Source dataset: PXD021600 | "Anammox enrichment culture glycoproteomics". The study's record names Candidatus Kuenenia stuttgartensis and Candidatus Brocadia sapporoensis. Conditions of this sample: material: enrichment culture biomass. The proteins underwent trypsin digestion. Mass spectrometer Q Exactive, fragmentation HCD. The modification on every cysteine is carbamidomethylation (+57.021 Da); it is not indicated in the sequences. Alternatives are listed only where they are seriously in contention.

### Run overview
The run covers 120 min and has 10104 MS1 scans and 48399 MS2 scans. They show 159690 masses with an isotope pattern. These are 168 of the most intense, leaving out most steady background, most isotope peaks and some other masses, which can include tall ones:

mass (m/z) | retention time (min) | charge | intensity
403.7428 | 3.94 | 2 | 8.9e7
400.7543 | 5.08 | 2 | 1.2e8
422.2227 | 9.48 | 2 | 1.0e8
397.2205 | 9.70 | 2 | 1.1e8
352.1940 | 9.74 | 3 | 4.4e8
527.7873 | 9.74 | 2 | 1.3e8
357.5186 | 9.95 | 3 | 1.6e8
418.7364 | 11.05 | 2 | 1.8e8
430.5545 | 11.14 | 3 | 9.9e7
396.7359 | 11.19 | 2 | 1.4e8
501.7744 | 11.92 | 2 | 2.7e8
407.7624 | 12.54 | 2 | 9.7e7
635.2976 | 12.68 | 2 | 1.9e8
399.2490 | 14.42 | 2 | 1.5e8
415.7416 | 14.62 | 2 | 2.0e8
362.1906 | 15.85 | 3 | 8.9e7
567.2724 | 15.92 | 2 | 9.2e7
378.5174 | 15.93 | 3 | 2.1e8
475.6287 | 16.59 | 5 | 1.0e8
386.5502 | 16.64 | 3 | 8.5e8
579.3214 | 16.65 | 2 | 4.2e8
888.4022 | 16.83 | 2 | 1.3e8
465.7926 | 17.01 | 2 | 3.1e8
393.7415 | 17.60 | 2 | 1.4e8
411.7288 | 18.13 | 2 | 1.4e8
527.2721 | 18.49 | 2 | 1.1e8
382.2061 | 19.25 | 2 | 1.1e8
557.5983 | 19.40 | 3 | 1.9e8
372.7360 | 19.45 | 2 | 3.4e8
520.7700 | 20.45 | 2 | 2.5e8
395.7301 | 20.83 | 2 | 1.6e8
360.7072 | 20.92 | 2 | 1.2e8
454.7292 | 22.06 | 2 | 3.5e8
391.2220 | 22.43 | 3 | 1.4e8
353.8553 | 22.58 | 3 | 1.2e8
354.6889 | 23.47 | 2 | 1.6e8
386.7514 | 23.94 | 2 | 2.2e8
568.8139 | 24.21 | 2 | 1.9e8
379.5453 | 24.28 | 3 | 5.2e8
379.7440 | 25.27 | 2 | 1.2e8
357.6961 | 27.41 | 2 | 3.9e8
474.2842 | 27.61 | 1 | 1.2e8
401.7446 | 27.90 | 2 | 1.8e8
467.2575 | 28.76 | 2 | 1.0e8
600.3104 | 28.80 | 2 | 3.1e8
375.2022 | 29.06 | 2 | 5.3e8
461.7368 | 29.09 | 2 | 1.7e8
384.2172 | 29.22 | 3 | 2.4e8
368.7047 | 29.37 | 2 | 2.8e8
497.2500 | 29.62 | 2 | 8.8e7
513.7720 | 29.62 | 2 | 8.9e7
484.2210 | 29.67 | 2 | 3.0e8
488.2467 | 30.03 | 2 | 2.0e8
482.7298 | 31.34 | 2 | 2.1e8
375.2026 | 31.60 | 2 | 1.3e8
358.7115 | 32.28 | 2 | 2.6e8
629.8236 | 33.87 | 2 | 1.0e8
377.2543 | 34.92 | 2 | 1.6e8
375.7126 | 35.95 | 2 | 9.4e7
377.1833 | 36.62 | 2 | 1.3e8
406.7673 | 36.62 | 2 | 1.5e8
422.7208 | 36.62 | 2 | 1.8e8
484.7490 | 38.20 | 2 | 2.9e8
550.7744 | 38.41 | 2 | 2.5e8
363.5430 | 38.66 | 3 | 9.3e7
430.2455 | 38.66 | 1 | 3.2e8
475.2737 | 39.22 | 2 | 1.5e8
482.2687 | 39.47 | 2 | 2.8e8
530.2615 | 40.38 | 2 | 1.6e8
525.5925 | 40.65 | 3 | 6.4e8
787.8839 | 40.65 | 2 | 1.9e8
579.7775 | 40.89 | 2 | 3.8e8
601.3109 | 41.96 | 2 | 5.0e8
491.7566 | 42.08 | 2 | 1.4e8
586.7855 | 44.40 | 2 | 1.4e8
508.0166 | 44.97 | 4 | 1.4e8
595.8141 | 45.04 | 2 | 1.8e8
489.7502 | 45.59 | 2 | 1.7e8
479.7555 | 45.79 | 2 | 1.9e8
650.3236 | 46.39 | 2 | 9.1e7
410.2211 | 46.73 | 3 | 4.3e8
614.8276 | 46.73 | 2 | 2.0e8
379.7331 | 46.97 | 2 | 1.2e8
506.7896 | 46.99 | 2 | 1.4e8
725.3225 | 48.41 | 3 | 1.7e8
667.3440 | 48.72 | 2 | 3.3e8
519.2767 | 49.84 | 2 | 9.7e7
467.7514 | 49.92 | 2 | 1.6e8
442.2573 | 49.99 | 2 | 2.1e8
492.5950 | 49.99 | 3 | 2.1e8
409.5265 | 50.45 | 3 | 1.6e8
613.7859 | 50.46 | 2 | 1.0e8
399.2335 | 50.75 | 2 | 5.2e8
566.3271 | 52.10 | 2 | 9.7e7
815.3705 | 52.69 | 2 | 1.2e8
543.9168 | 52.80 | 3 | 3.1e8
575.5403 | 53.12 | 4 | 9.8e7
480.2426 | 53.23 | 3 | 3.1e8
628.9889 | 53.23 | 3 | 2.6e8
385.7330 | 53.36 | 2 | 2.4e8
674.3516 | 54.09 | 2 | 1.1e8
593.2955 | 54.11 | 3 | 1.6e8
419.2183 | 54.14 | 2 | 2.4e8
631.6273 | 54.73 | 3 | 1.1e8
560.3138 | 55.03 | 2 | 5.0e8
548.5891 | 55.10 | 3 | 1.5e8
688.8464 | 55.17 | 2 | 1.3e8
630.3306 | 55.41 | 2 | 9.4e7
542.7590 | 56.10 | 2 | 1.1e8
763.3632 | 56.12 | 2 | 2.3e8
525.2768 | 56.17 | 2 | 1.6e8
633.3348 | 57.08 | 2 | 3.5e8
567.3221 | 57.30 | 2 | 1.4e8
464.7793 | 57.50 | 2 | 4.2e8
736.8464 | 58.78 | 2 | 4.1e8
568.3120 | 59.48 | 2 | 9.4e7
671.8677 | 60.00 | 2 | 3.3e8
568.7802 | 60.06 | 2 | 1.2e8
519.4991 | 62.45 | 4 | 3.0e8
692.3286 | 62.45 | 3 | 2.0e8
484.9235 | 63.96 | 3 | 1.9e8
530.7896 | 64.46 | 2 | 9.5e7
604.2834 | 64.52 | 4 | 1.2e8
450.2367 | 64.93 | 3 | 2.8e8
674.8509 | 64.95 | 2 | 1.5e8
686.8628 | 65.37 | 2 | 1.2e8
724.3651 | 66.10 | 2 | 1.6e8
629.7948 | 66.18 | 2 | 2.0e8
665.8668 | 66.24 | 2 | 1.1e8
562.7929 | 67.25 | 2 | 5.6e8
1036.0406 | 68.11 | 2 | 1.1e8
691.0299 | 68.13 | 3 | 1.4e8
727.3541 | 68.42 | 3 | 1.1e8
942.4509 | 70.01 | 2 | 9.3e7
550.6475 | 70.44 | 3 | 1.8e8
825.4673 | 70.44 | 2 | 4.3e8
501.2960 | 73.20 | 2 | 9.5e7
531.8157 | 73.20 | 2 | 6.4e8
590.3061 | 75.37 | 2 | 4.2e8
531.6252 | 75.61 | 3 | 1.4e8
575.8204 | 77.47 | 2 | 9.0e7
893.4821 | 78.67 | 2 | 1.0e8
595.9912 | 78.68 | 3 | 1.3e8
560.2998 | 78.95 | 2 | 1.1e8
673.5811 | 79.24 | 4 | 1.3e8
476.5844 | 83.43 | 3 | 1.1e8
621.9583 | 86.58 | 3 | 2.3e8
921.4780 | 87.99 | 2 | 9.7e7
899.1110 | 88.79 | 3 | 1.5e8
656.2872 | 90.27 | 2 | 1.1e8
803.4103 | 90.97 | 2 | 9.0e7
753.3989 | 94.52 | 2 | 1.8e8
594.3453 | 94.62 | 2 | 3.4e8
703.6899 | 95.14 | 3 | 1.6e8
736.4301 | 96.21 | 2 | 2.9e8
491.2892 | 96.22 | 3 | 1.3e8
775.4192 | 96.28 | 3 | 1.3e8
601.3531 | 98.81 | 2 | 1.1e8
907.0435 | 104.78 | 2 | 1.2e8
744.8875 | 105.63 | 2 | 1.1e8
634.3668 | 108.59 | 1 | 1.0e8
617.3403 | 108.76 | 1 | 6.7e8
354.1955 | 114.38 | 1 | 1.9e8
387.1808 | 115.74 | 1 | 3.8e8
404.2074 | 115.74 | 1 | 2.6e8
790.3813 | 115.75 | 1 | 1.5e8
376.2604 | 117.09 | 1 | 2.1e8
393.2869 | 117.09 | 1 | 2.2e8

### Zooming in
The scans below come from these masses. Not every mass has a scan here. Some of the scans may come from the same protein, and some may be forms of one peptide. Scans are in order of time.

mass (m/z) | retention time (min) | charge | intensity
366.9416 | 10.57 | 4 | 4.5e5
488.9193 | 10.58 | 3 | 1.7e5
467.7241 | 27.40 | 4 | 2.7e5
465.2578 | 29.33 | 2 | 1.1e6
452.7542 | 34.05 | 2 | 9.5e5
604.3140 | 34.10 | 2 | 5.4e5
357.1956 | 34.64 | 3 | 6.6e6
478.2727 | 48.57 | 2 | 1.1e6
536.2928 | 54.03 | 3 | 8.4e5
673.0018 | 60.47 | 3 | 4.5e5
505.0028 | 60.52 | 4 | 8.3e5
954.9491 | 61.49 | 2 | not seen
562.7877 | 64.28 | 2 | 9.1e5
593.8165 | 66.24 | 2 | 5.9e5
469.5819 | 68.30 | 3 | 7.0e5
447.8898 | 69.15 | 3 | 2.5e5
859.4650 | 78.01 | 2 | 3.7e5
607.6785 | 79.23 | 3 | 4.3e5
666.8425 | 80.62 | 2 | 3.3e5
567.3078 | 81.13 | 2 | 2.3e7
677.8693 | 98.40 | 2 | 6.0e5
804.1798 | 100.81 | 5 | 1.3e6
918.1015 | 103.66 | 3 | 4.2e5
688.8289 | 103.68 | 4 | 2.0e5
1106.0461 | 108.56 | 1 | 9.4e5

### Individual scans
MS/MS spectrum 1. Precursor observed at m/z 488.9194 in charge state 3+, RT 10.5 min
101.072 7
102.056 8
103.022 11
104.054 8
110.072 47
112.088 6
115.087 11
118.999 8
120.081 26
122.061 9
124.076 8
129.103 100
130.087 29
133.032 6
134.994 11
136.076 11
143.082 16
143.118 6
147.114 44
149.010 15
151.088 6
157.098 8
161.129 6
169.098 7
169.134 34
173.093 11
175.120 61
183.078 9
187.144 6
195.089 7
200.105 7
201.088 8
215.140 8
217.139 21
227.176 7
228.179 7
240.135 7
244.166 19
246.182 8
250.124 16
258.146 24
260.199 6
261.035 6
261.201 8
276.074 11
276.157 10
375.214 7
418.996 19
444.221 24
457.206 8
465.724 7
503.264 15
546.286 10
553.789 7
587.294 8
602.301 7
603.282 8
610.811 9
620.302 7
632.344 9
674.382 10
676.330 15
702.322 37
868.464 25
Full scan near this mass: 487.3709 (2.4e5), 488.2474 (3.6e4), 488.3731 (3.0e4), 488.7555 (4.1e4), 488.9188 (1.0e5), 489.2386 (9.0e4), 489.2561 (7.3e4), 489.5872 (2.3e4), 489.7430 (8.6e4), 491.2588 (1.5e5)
Fragment annotation: {"175.120": "y1", "546.286": "y4", "674.382": "y5", "868.464": "y7", "503.264": "y8(2+)", "553.789": "y9(2+)", "610.811": "y10(2+)", "676.330": "y11(2+)", "602.301": "y10-17(2+)", "217.139": "a2", "102.056": "imm(E)", "104.054": "imm(M)", "110.072": "imm(H)", "112.088": "imm(R-17)"}
Interpretation: IMNTHGHKELER (confidence 0.99)
From: Glucosyl-3-phosphoglycerate synthase (kustc1218, Q1PXK7, Kuenenia stuttgartiensis)

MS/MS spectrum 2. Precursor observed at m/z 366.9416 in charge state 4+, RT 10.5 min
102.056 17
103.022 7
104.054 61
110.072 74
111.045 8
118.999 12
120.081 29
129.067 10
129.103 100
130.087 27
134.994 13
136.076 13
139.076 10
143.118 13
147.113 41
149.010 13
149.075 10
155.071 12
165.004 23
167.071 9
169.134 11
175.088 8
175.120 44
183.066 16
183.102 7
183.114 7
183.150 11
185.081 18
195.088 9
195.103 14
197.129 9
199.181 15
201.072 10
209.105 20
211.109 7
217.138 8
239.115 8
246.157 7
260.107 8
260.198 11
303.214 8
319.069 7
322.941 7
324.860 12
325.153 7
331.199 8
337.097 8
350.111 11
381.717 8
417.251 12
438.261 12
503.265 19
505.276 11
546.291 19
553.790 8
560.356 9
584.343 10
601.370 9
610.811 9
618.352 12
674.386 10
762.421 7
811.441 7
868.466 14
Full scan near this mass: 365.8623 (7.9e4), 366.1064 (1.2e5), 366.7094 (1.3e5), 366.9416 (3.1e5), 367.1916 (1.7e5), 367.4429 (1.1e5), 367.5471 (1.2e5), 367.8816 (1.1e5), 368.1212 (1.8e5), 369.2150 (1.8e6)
Same neutral mass as scan 1, in a different charge state and at about the same time. The peaks in common include that scan's y1, y4, y5, y7, y8(2+), y9(2+) and y10(2+).
Fragment annotation: {"175.120": "y1", "417.251": "y3", "546.291": "y4", "674.386": "y5", "811.441": "y6", "868.466": "y7", "503.265": "y8(2+)", "553.790": "y9(2+)", "610.811": "y10(2+)", "217.138": "a2", "102.056": "imm(E)", "104.054": "imm(M)", "110.072": "imm(H)"}
Interpretation: IMNTHGHKELER (confidence 0.99)
From: Glucosyl-3-phosphoglycerate synthase (kustc1218, Q1PXK7, Kuenenia stuttgartiensis)

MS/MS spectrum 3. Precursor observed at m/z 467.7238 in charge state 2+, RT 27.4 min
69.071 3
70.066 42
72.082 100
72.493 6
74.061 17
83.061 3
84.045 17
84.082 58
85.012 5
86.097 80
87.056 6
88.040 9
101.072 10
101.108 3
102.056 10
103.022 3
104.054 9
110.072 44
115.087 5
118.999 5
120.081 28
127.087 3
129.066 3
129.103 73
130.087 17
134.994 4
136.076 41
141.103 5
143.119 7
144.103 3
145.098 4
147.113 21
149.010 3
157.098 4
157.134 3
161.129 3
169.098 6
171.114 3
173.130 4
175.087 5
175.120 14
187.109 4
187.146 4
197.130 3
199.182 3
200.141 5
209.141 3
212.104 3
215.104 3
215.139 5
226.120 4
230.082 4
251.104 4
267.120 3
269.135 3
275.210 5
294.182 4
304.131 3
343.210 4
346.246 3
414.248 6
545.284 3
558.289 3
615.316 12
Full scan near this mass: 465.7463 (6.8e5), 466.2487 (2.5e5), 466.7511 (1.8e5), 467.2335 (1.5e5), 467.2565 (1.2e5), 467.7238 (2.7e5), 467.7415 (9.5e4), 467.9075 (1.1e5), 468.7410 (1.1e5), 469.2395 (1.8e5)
Fragment annotation: nothing assigned
Interpretation: unidentified

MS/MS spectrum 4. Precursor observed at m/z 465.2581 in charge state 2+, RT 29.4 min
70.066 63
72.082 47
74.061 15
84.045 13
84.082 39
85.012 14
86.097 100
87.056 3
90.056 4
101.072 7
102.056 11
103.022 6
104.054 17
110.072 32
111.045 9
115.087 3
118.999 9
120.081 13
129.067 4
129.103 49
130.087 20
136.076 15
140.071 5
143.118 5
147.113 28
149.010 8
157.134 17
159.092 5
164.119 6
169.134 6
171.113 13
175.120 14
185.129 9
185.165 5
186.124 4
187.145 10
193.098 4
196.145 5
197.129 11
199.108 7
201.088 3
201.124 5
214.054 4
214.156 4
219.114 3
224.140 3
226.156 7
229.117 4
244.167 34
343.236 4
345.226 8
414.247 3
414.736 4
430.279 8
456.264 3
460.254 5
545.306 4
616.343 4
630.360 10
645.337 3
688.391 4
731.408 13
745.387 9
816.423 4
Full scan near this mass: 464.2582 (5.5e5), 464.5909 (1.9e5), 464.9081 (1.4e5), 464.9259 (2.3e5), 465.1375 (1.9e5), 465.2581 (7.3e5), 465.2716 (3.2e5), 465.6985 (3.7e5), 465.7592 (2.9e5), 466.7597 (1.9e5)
Fragment annotation: {"175.120": "y1", "345.226": "y3", "460.254": "y4", "630.360": "y6", "731.408": "y7", "414.736": "y8(2+)", "199.108": "b2", "74.061": "a1", "171.113": "a2", "70.066": "imm(P)", "72.082": "imm(V)", "86.097": "imm(L/I)"}
Interpretation: TPTGLDAVR (confidence 0.99)
From: Imidazole glycerol phosphate synthase subunit HisF (hisF, Q1PW61, Kuenenia stuttgartiensis)

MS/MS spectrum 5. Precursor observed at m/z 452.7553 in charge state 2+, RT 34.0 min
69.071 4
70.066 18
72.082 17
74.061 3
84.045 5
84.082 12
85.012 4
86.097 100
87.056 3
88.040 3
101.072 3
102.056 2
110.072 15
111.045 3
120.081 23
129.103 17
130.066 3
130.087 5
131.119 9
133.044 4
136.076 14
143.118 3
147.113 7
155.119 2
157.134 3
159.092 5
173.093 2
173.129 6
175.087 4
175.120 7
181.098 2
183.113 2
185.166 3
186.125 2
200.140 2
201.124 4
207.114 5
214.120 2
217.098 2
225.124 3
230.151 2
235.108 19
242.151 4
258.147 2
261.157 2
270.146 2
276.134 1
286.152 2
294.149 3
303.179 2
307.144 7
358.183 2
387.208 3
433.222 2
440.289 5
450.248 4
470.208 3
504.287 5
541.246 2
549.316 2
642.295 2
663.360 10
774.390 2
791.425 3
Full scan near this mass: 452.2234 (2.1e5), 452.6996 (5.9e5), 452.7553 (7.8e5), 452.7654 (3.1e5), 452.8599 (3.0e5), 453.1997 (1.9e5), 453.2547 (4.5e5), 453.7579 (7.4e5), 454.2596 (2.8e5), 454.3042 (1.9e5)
Fragment annotation: {"175.120": "y1", "303.179": "y2", "450.248": "y3", "549.316": "y4", "663.360": "y5", "791.425": "y6", "242.151": "b2", "286.152": "y2-17", "433.222": "y3-17", "774.390": "y6-17", "225.124": "b2-17", "186.125": "internal NV-28", "214.120": "internal NV", "276.134": "internal FQ", "72.082": "imm(V)", "84.045": "imm(Q-17)", "86.097": "imm(L/I)", "87.056": "imm(N)", "101.072": "imm(Q)", "120.081": "imm(F)"}
Interpretation: IQNVFQR (confidence 0.99)
From: Glucosyl-3-phosphoglycerate synthase (kustc1218, Q1PXK7, Kuenenia stuttgartiensis)

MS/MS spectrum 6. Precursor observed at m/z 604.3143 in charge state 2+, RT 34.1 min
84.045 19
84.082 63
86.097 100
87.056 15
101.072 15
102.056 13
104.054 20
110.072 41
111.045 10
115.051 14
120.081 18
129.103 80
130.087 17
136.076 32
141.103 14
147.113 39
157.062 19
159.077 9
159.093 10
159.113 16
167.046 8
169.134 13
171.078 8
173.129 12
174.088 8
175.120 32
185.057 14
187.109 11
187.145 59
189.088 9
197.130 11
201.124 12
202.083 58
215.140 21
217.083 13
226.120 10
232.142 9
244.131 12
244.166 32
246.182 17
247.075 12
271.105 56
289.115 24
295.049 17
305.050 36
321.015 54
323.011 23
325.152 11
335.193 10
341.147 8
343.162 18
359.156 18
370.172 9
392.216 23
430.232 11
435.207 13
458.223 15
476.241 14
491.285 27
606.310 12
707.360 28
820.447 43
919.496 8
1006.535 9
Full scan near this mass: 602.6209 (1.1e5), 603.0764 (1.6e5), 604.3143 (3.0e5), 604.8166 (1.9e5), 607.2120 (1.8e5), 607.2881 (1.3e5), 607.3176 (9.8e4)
Fragment annotation: {"147.113": "y1", "335.193": "y3", "392.216": "y4", "491.285": "y5", "606.310": "y6", "707.360": "y7", "820.447": "y8", "202.083": "b2", "289.115": "b3", "129.103": "y1-18", "130.087": "y1-17", "185.057": "b2-17", "271.105": "b3-18", "370.172": "b4-18", "174.088": "a2", "226.120": "internal VGS-18", "244.131": "internal VGS", "359.156": "internal DVGS", "84.082": "imm(K-17)", "86.097": "imm(L/I)", "87.056": "imm(N)"}
Interpretation: SNSVLTDVGSTK (confidence 0.99)
From: Prephenate dehydrogenase (PheA, Q1Q6R0, Kuenenia stuttgartiensis)

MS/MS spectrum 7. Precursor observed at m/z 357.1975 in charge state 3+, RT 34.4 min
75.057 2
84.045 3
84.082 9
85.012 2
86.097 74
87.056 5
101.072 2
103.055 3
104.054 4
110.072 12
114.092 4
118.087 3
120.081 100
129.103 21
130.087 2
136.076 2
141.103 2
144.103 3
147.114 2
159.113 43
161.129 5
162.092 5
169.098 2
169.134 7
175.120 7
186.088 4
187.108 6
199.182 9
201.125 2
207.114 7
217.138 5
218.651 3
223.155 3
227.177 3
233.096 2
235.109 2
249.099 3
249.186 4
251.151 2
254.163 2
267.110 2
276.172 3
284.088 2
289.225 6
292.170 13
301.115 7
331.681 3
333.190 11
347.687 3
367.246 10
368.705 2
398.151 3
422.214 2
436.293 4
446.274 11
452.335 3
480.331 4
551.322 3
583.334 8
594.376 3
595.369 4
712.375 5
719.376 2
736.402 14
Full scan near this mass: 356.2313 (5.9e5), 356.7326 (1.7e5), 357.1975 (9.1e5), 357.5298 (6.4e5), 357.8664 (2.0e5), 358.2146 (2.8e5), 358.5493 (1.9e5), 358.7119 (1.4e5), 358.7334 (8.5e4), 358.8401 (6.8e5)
Fragment annotation: {"175.120": "y1", "333.190": "y3", "446.274": "y4", "583.334": "y5", "292.170": "y5(2+)", "712.375": "y6", "422.214": "y7(2+)", "227.177": "b2", "347.687": "y6-18(2+)", "199.182": "a2", "398.151": "internal MEH", "84.045": "imm(E-18)", "86.097": "imm(L/I)", "104.054": "imm(M)", "110.072": "imm(H)"}
Interpretation: LLMEHISAR (confidence 0.90)
From: Hemerythrin-like domain-containing protein (kuste3742, Q1Q3B6, Kuenenia stuttgartiensis)

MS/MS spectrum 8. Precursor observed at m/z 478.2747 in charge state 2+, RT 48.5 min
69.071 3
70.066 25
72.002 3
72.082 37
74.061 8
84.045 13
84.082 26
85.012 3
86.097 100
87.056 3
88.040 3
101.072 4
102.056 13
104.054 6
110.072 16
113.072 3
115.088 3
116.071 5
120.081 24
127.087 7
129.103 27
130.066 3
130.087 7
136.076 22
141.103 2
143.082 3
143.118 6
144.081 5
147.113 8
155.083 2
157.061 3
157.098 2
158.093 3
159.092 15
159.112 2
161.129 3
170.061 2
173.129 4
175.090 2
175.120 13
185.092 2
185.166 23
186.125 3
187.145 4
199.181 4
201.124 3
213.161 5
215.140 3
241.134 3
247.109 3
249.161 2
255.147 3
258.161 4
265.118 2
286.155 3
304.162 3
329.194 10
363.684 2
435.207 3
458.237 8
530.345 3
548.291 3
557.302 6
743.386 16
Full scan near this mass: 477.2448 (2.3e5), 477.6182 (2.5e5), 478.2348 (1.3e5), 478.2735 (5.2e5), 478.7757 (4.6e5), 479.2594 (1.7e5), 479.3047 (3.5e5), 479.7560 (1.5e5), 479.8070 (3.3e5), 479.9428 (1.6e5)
Fragment annotation: {"175.120": "y1", "329.194": "y3", "458.237": "y4", "557.302": "y5", "743.386": "y6", "213.161": "b2", "158.093": "y1-17", "255.147": "y2-17", "363.684": "y6-17(2+)", "185.166": "a2", "127.087": "internal GP-28", "155.083": "internal GP", "258.161": "internal VW-28", "286.155": "internal VW", "70.066": "imm(P)", "72.082": "imm(V)", "84.045": "imm(E-18)", "86.097": "imm(L/I)", "102.056": "imm(E)", "159.092": "imm(W)"}
Interpretation: IVWVEGPR (confidence 0.99)
From: Glucosyl-3-phosphoglycerate synthase (kustc1218, Q1PXK7, Kuenenia stuttgartiensis)

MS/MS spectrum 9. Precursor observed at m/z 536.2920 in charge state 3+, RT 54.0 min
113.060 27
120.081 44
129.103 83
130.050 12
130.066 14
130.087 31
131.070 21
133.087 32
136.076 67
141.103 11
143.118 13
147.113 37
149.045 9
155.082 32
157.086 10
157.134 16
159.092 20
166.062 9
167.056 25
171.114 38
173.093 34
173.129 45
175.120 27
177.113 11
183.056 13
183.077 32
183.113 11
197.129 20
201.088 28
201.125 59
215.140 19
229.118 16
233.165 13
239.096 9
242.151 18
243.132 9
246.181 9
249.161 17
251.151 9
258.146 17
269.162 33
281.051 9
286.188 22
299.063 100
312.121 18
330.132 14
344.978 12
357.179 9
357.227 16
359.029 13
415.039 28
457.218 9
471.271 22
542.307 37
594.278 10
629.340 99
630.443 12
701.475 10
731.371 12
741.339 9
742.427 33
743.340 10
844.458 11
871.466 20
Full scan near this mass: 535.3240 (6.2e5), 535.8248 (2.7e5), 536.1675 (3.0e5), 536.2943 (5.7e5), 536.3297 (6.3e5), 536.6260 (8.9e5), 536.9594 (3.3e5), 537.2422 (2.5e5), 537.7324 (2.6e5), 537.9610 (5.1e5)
Fragment annotation: {"147.113": "y1", "246.181": "y2", "731.371": "y7", "844.458": "y8", "171.114": "b2", "242.151": "b3", "129.103": "y1-18", "130.087": "y1-17", "143.118": "a2"}
Interpretation: IGAIDVGHLNADNAVK (confidence 0.90)
From: Prephenate dehydrogenase (PheA, Q1Q6R0, Kuenenia stuttgartiensis)

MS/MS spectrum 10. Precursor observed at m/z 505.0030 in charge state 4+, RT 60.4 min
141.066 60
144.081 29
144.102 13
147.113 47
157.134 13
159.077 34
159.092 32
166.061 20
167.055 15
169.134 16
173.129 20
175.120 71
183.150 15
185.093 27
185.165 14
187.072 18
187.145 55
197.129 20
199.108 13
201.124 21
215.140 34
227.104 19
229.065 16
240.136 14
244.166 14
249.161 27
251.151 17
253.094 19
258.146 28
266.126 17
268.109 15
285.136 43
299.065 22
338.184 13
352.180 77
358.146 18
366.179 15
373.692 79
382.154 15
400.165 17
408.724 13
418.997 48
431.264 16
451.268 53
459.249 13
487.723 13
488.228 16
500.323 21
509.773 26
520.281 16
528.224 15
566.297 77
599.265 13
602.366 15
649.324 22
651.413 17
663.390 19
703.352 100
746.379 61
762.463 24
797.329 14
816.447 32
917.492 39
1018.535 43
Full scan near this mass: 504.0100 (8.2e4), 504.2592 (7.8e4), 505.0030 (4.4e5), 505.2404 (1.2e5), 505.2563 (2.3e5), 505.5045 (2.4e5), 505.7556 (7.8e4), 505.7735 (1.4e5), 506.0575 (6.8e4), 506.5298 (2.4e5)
Fragment annotation: {"175.120": "y1", "338.184": "y2", "451.268": "y3", "566.297": "y4", "703.352": "y5", "352.180": "y5(2+)", "816.447": "y6", "408.724": "y6(2+)", "917.492": "y7", "459.249": "y7(2+)", "1018.535": "y8", "509.773": "y8(2+)", "649.324": "y16(3+)", "187.072": "b2", "599.265": "b5", "159.077": "a2", "366.179": "internal LHD", "400.165": "internal DFH", "528.224": "internal DFHQ"}
Interpretation: ADFHQEGTITTLHDIYR (confidence 0.99)
From: Glucosyl-3-phosphoglycerate synthase (kustc1218, Q1PXK7, Kuenenia stuttgartiensis)

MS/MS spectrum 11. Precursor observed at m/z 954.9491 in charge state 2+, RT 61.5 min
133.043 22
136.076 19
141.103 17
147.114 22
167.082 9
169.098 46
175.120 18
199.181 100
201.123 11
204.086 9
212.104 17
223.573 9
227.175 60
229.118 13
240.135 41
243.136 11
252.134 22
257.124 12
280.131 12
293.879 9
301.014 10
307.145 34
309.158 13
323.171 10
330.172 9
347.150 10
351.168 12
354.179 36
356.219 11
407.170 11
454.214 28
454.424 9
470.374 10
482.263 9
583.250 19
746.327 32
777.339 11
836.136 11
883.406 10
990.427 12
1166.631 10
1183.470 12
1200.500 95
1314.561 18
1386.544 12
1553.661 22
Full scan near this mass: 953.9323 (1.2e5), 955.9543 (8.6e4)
Fragment annotation: {"147.114": "y1", "307.145": "y2", "454.214": "y3", "583.250": "y4", "746.327": "y5", "1200.500": "y9", "1314.561": "y10", "1553.661": "y13", "777.339": "y13(2+)", "227.175": "b2", "356.219": "b3", "1183.470": "y9-17", "199.181": "a2", "141.103": "internal PA-28", "169.098": "internal PA", "212.104": "internal NP", "240.135": "internal PAA", "243.136": "internal IE", "257.124": "internal AAN", "354.179": "internal PAAN", "133.043": "imm(C(cam))", "136.076": "imm(Y)"}
Interpretation: LIEPAANPNNEYEFCK (confidence 0.99)
From: Glucosyl-3-phosphoglycerate synthase (kustc1218, Q1PXK7, Kuenenia stuttgartiensis)

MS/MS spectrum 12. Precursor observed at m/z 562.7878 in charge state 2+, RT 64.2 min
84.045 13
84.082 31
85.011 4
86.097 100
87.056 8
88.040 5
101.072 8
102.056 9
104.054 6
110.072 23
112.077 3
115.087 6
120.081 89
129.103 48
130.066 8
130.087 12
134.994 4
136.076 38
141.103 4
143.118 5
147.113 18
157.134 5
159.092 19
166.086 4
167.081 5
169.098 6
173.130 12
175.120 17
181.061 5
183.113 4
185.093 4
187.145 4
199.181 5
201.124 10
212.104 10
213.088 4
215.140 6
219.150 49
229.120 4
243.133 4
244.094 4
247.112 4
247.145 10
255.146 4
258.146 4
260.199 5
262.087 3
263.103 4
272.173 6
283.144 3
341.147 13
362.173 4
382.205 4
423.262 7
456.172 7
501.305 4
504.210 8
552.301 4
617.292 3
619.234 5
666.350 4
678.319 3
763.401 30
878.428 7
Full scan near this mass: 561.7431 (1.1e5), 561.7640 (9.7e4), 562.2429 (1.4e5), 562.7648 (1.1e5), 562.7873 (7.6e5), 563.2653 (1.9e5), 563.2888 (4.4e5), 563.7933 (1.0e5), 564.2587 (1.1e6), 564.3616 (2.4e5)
Fragment annotation: {"147.113": "y1", "260.199": "y2", "423.262": "y3", "552.301": "y4", "666.350": "y5", "763.401": "y6", "382.205": "y6(2+)", "878.428": "y7", "247.145": "b2", "362.173": "b3", "129.103": "y1-18", "130.087": "y1-17", "219.150": "a2", "185.093": "internal DP-28", "212.104": "internal PN", "213.088": "internal DP", "244.094": "internal NE", "263.103": "internal FD", "341.147": "internal PNE", "456.172": "internal DPNE", "504.210": "internal PNEY", "617.292": "internal PNEYL", "84.045": "imm(E-18)", "84.082": "imm(K-17)", "86.097": "imm(L/I)", "87.056": "imm(N)", "88.040": "imm(D)", "102.056": "imm(E)", "120.081": "imm(F)", "136.076": "imm(Y)"}
Interpretation: VFDPNEYLK (confidence 0.99)
From: Glucosyl-3-phosphoglycerate synthase (kustc1218, Q1PXK7, Kuenenia stuttgartiensis)

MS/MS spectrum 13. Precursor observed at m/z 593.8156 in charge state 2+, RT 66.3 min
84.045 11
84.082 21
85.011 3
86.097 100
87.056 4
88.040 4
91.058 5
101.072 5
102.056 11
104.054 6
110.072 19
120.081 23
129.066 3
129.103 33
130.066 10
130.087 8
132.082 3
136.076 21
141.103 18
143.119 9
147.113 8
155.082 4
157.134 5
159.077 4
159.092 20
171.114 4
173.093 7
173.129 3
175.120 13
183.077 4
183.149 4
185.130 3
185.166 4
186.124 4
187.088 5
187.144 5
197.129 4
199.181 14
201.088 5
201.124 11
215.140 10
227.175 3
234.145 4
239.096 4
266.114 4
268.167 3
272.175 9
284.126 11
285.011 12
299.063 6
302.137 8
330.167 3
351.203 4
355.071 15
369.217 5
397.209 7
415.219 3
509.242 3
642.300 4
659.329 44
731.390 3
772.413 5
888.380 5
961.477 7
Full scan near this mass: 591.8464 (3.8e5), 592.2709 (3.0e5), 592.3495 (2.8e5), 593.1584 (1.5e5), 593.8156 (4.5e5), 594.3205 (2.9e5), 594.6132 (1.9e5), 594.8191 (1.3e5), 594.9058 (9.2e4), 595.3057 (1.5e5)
Fragment annotation: {"175.120": "y1", "659.329": "y5", "330.167": "y5(2+)", "772.413": "y6", "201.088": "b2", "302.137": "b3", "415.219": "b4", "642.300": "y5-17", "183.077": "b2-18", "284.126": "b3-18", "397.209": "b4-18", "102.056": "a1", "173.093": "a2", "84.045": "imm(E-18)", "86.097": "imm(L/I)", "87.056": "imm(N)", "159.092": "imm(W)"}
Interpretation: EATLIPSWNR (confidence 0.99)
From: Glucosyl-3-phosphoglycerate synthase (kustc1218, Q1PXK7, Kuenenia stuttgartiensis)

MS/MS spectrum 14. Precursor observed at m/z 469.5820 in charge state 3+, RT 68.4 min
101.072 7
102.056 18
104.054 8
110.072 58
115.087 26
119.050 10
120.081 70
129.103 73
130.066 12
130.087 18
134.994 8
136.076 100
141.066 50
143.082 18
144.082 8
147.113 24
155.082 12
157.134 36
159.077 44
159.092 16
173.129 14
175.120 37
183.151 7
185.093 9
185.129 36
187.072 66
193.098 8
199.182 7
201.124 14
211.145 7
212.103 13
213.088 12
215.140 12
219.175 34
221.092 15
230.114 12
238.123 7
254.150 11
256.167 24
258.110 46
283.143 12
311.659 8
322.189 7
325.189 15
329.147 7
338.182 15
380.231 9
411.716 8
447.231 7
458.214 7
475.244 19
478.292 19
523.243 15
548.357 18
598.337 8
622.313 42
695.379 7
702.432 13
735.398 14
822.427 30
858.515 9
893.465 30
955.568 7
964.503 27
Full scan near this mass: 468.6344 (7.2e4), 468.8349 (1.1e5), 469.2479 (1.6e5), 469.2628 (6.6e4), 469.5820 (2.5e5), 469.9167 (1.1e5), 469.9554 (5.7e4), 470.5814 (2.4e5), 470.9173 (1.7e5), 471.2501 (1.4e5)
Fragment annotation: {"175.120": "y1", "338.182": "y2", "475.244": "y3", "238.123": "y3(2+)", "622.313": "y4", "311.659": "y4(2+)", "735.398": "y5", "822.427": "y6", "411.716": "y6(2+)", "893.465": "y7", "447.231": "y7(2+)", "964.503": "y8", "187.072": "b2", "258.110": "b3", "329.147": "b4", "458.214": "y3-17", "159.077": "a2", "230.114": "a3", "115.087": "internal AA-28", "143.082": "internal AA", "157.134": "internal AL-28", "173.129": "internal SI-28", "185.129": "internal AL", "201.124": "internal SI", "256.167": "internal AAL", "110.072": "imm(H)", "120.081": "imm(F)", "136.076": "imm(Y)"}
Interpretation: ADAALAASIFHYR at M+1 (confidence 0.99)
From: Imidazole glycerol phosphate synthase subunit HisF (hisF, Q1PW61, Kuenenia stuttgartiensis)

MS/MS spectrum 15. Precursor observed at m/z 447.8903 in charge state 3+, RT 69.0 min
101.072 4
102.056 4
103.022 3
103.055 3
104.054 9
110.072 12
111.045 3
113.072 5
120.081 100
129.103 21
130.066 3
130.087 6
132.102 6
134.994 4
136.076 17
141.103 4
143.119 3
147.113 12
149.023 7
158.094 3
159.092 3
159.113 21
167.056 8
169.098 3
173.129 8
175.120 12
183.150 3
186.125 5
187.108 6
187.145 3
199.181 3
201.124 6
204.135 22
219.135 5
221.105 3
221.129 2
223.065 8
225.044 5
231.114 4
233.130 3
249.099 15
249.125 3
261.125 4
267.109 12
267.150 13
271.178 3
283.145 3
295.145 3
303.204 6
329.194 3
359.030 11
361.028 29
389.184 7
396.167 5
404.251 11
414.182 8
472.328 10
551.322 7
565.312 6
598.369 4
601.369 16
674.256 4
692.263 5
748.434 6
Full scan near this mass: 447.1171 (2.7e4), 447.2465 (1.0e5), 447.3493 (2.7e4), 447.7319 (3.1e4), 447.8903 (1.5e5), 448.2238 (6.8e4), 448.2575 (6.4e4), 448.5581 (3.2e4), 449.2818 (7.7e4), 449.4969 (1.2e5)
Fragment annotation: {"147.113": "y1", "204.135": "y2", "303.204": "y3", "404.251": "y4", "551.322": "y5", "267.109": "b2", "414.182": "b3", "692.263": "b5", "396.167": "b6(2+)", "129.103": "y1-18", "130.087": "y1-17", "186.125": "y2-18", "187.108": "y2-17", "249.099": "b2-18", "674.256": "b5-18", "102.056": "a1", "173.129": "internal TV-28", "201.124": "internal TV", "221.129": "internal FT-28", "231.114": "internal FT-18", "249.125": "internal FT", "110.072": "imm(H)", "120.081": "imm(F)", "136.076": "imm(Y)"}
Interpretation: EHFYDVFTVGK (confidence 0.99)
From: Imidazole glycerol phosphate synthase subunit HisF (hisF, Q1PW61, Kuenenia stuttgartiensis)

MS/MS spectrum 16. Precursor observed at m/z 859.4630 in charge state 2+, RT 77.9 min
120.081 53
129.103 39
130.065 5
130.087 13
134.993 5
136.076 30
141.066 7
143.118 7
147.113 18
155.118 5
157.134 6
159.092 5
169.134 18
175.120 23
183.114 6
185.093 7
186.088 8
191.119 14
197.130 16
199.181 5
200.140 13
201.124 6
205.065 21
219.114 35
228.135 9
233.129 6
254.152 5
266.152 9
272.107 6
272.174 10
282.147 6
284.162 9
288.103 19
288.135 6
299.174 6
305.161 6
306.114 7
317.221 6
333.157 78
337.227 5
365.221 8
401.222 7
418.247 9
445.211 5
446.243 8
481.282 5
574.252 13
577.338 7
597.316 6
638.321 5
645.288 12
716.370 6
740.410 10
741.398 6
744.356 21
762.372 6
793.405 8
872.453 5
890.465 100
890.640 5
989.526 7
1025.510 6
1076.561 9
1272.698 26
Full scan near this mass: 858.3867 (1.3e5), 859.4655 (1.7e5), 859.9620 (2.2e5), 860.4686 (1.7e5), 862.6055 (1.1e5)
Fragment annotation: {"147.113": "y1", "317.221": "y3", "793.405": "y7", "890.465": "y8", "989.526": "y9", "1076.561": "y10", "1272.698": "y12", "219.114": "b2", "333.157": "b3", "446.243": "b4", "129.103": "y1-18", "130.087": "y1-17", "872.453": "y8-18", "741.398": "y14-18(2+)", "191.119": "a2", "305.161": "a3", "418.247": "a4", "169.134": "internal PV-28", "185.093": "internal PS", "186.088": "internal AN", "197.130": "internal PV", "200.140": "internal NL-28", "228.135": "internal NL", "266.152": "internal PVS-18", "282.147": "internal PPS", "284.162": "internal PVS", "299.174": "internal ANL", "445.211": "internal PPSY", "574.252": "internal PPSYE", "577.338": "internal PVSVPP", "645.288": "internal PPSYEA", "120.081": "imm(F)", "136.076": "imm(Y)"}
Interpretation: FANLPVSVPPSYEAVK (confidence 0.99)
From: Threonine synthase (KsCSTR_15440, Q1Q1K9, Kuenenia stuttgartiensis)

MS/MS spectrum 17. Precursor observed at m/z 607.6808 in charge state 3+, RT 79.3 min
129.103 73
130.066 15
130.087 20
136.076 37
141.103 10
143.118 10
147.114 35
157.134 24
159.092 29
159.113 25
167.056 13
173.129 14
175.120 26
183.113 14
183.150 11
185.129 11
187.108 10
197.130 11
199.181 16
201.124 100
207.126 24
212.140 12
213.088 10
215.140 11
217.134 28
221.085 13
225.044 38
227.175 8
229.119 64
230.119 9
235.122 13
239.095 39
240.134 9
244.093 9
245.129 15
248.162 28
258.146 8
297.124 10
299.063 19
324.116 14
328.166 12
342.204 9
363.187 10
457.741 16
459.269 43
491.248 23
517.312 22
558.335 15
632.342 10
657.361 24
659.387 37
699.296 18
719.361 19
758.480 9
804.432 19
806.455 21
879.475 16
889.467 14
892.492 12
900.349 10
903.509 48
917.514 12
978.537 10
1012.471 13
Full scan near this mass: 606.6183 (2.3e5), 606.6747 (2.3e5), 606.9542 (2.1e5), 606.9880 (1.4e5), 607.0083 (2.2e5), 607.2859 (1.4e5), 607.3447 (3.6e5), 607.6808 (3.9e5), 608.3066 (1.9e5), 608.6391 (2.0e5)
Fragment annotation: {"175.120": "y1", "459.269": "y5", "558.335": "y6", "659.387": "y7", "806.455": "y8", "903.509": "y9", "657.361": "b6", "804.432": "b7", "917.514": "b8", "212.140": "b2-18"}
Interpretation: KTAEQVFIPFTVGGGIR at M+1 (confidence 0.99)
From: Imidazole glycerol phosphate synthase subunit HisF (hisF, Q1PW61, Kuenenia stuttgartiensis)

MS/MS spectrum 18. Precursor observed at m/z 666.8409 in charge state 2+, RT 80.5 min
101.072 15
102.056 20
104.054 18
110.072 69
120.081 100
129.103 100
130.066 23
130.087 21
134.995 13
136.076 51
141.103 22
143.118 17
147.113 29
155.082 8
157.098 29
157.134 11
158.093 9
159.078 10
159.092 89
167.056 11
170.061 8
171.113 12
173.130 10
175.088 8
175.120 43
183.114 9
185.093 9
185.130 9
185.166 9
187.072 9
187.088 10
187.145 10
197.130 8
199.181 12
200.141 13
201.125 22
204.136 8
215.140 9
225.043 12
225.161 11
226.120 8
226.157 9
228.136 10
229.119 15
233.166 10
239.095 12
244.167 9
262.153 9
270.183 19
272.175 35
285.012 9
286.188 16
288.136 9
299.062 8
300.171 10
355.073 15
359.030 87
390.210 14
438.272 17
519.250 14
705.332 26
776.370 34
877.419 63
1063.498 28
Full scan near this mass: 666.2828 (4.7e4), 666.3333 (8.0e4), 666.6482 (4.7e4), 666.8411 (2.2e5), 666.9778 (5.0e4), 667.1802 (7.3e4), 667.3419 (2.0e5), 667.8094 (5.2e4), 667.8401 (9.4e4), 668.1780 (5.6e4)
Fragment annotation: {"175.120": "y1", "262.153": "y2", "390.210": "y3", "519.250": "y4", "705.332": "y5", "776.370": "y6", "877.419": "y7", "1063.498": "y8", "157.098": "b2", "270.183": "b3", "158.093": "y1-17", "129.103": "a2", "101.072": "imm(Q)", "102.056": "imm(E)", "159.092": "imm(W)"}
Interpretation: GVLWTAWEQSR (confidence 0.99)
From: Glucosyl-3-phosphoglycerate synthase (kustc1218, Q1PXK7, Kuenenia stuttgartiensis)

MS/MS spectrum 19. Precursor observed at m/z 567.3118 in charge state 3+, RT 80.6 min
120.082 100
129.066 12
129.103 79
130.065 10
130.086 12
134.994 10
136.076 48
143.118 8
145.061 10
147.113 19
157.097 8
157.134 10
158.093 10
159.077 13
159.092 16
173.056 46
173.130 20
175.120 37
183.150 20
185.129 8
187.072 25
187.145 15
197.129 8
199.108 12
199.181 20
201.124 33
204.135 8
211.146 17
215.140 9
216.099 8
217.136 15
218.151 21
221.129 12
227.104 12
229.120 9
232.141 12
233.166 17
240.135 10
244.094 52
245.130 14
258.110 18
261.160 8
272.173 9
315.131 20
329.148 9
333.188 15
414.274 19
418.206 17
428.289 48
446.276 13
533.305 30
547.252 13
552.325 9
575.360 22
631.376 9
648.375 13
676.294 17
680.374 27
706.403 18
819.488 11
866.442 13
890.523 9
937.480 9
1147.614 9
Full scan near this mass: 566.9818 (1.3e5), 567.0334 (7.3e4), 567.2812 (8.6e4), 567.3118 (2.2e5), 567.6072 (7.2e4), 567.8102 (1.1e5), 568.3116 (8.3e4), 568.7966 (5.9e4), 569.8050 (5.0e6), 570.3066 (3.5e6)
Fragment annotation: {"175.120": "y1", "333.188": "y3", "446.276": "y4", "533.305": "y5", "680.374": "y6", "866.442": "y8", "937.480": "y9", "1147.614": "y11", "261.160": "b2", "552.325": "b4", "890.523": "b8", "158.093": "y1-17", "631.376": "b5-18", "233.166": "a2", "258.110": "internal AGE", "120.082": "imm(F)", "136.076": "imm(Y)"}
Interpretation: IFKYPLAGEFSLSAR at M+1 (confidence 0.90)
From: Glucosyl-3-phosphoglycerate synthase (kustc1218, Q1PXK7, Kuenenia stuttgartiensis)

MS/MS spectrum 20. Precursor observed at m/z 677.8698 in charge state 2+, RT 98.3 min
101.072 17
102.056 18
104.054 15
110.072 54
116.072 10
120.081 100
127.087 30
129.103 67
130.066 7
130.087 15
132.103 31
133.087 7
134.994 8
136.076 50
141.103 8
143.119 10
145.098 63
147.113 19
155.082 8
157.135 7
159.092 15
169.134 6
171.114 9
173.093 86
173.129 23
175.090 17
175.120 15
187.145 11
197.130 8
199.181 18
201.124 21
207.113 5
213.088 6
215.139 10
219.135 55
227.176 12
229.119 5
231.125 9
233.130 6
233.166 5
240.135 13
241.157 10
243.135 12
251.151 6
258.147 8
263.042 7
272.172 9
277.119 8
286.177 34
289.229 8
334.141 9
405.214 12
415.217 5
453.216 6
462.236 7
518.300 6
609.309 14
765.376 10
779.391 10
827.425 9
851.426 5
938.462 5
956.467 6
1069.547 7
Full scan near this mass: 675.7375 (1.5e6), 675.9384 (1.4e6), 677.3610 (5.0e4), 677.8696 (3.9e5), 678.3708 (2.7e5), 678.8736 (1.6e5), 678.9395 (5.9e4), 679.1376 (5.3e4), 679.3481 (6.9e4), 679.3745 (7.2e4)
Fragment annotation: {"132.103": "y1", "219.135": "y2", "827.425": "y7", "956.467": "y8", "1069.547": "y9", "173.093": "b2", "286.177": "b3", "201.124": "y2-18", "405.214": "y4-18", "938.462": "y8-18", "155.082": "b2-18", "145.098": "a2", "334.141": "internal FEG", "462.236": "internal KFEG", "518.300": "internal LEKF", "102.056": "imm(E)", "120.081": "imm(F)"}
Interpretation: TAILEKFEGFSL (confidence 0.99)
From: Threonine synthase (KsCSTR_15440, Q1Q1K9, Kuenenia stuttgartiensis)

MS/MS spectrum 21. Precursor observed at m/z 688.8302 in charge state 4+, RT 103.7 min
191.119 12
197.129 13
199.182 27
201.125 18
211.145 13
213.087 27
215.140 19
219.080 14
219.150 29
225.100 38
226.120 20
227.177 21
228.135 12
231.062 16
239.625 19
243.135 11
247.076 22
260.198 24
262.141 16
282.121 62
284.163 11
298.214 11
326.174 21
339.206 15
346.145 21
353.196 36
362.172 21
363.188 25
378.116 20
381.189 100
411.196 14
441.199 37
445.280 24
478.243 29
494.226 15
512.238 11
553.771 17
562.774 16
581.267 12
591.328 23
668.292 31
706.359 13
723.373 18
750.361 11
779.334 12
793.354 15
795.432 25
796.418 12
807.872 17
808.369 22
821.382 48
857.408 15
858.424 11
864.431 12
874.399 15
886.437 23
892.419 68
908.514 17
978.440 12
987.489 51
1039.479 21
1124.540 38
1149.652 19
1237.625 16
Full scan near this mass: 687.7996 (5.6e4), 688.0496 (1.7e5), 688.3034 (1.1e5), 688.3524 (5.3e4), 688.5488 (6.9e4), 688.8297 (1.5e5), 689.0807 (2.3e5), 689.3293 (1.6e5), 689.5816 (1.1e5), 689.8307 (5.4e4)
Fragment annotation: {"260.198": "y2", "445.280": "y4", "723.373": "y6", "886.437": "y7", "987.489": "y8", "1124.540": "y9", "562.774": "y9(2+)", "1237.625": "y10", "750.361": "y12(2+)", "807.872": "y13(2+)", "857.408": "y14(2+)", "225.100": "b2", "282.121": "b3", "381.189": "b4", "478.243": "b5", "239.625": "b5(2+)", "591.328": "b6", "706.359": "b7", "821.382": "b8", "411.196": "b8(2+)", "892.419": "b9", "1039.479": "b10", "553.771": "y9-18(2+)", "353.196": "a4", "864.431": "a9", "197.129": "internal VP", "211.145": "internal PL", "219.080": "internal DM-28", "231.062": "internal DD", "247.076": "internal DM", "326.174": "internal PLD", "346.145": "internal VDM", "362.172": "internal FVD", "378.116": "internal DMM", "441.199": "internal PLDD", "512.238": "internal PLDDA", "808.369": "y13(2+) 13C"}
Interpretation: SHGVPLDDAFVDMMLHTYYDNALK (confidence 0.99)
From: Glucosyl-3-phosphoglycerate synthase (kustc1218, Q1PXK7, Kuenenia stuttgartiensis)

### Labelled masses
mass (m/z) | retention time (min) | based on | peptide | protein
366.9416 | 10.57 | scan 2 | IMNTHGHKELER | Glucosyl-3-phosphoglycerate synthase (Q1PXK7)
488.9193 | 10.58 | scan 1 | IMNTHGHKELER | Glucosyl-3-phosphoglycerate synthase (Q1PXK7)
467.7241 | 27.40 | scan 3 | not assigned | -
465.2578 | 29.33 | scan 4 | TPTGLDAVR | hisF
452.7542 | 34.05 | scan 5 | IQNVFQR | Glucosyl-3-phosphoglycerate synthase (Q1PXK7)
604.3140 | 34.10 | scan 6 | SNSVLTDVGSTK | PheA
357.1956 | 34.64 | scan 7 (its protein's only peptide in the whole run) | LLMEHISAR | Hemerythrin-like domain-containing protein (Q1Q3B6) (rests on one peptide)
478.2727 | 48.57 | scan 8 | IVWVEGPR | Glucosyl-3-phosphoglycerate synthase (Q1PXK7)
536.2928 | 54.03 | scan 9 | IGAIDVGHLNADNAVK | PheA
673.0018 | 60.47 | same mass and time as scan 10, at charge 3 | ADFHQEGTITTLHDIYR | Glucosyl-3-phosphoglycerate synthase (Q1PXK7)
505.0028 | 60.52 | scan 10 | ADFHQEGTITTLHDIYR | Glucosyl-3-phosphoglycerate synthase (Q1PXK7)
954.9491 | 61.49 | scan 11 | LIEPAANPNNEYEFCK | Glucosyl-3-phosphoglycerate synthase (Q1PXK7)
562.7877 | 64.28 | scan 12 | VFDPNEYLK | Glucosyl-3-phosphoglycerate synthase (Q1PXK7)
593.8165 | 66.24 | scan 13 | EATLIPSWNR | Glucosyl-3-phosphoglycerate synthase (Q1PXK7)
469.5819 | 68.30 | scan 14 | ADAALAASIFHYR at M+1 | hisF
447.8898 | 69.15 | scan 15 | EHFYDVFTVGK | hisF
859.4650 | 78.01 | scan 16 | FANLPVSVPPSYEAVK | Threonine synthase (Q1Q1K9)
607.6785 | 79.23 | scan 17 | KTAEQVFIPFTVGGGIR at M+1 | hisF
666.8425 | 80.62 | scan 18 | GVLWTAWEQSR | Glucosyl-3-phosphoglycerate synthase (Q1PXK7)
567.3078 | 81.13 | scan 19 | IFKYPLAGEFSLSAR at M+1 | Glucosyl-3-phosphoglycerate synthase (Q1PXK7)
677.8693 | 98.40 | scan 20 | TAILEKFEGFSL | Threonine synthase (Q1Q1K9)
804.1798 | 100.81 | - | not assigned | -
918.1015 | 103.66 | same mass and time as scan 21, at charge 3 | SHGVPLDDAFVDMMLHTYYDNALK | Glucosyl-3-phosphoglycerate synthase (Q1PXK7)
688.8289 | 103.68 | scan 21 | SHGVPLDDAFVDMMLHTYYDNALK | Glucosyl-3-phosphoglycerate synthase (Q1PXK7)
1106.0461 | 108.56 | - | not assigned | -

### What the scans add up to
- Scans 1, 2, 5, 8, 10, 11, 12, 13, 18, 19 and 21: 10 peptides of Glucosyl-3-phosphoglycerate synthase (kustc1218, Q1PXK7, Kuenenia stuttgartiensis). These scans cover residues 23-48, 128-142, 193-208, 240-251, 258-272, 344-367, 397-407 and 411-420 of its 441 residues.
- Scans 4, 14, 15 and 17: 4 peptides of Imidazole glycerol phosphate synthase subunit HisF (hisF, Q1PW61, Kuenenia stuttgartiensis). These scans cover residues 68-84, 149-157 and 210-233 of its 254 residues.
- Scans 6 and 9: 2 peptides of Prephenate dehydrogenase (PheA, Q1Q6R0, Kuenenia stuttgartiensis). These scans cover residues 48-63 and 90-101 of its 289 residues.
- Scans 16 and 20: 2 peptides of Threonine synthase (KsCSTR_15440, Q1Q1K9, Kuenenia stuttgartiensis). These scans cover residues 418-445 of its 445 residues.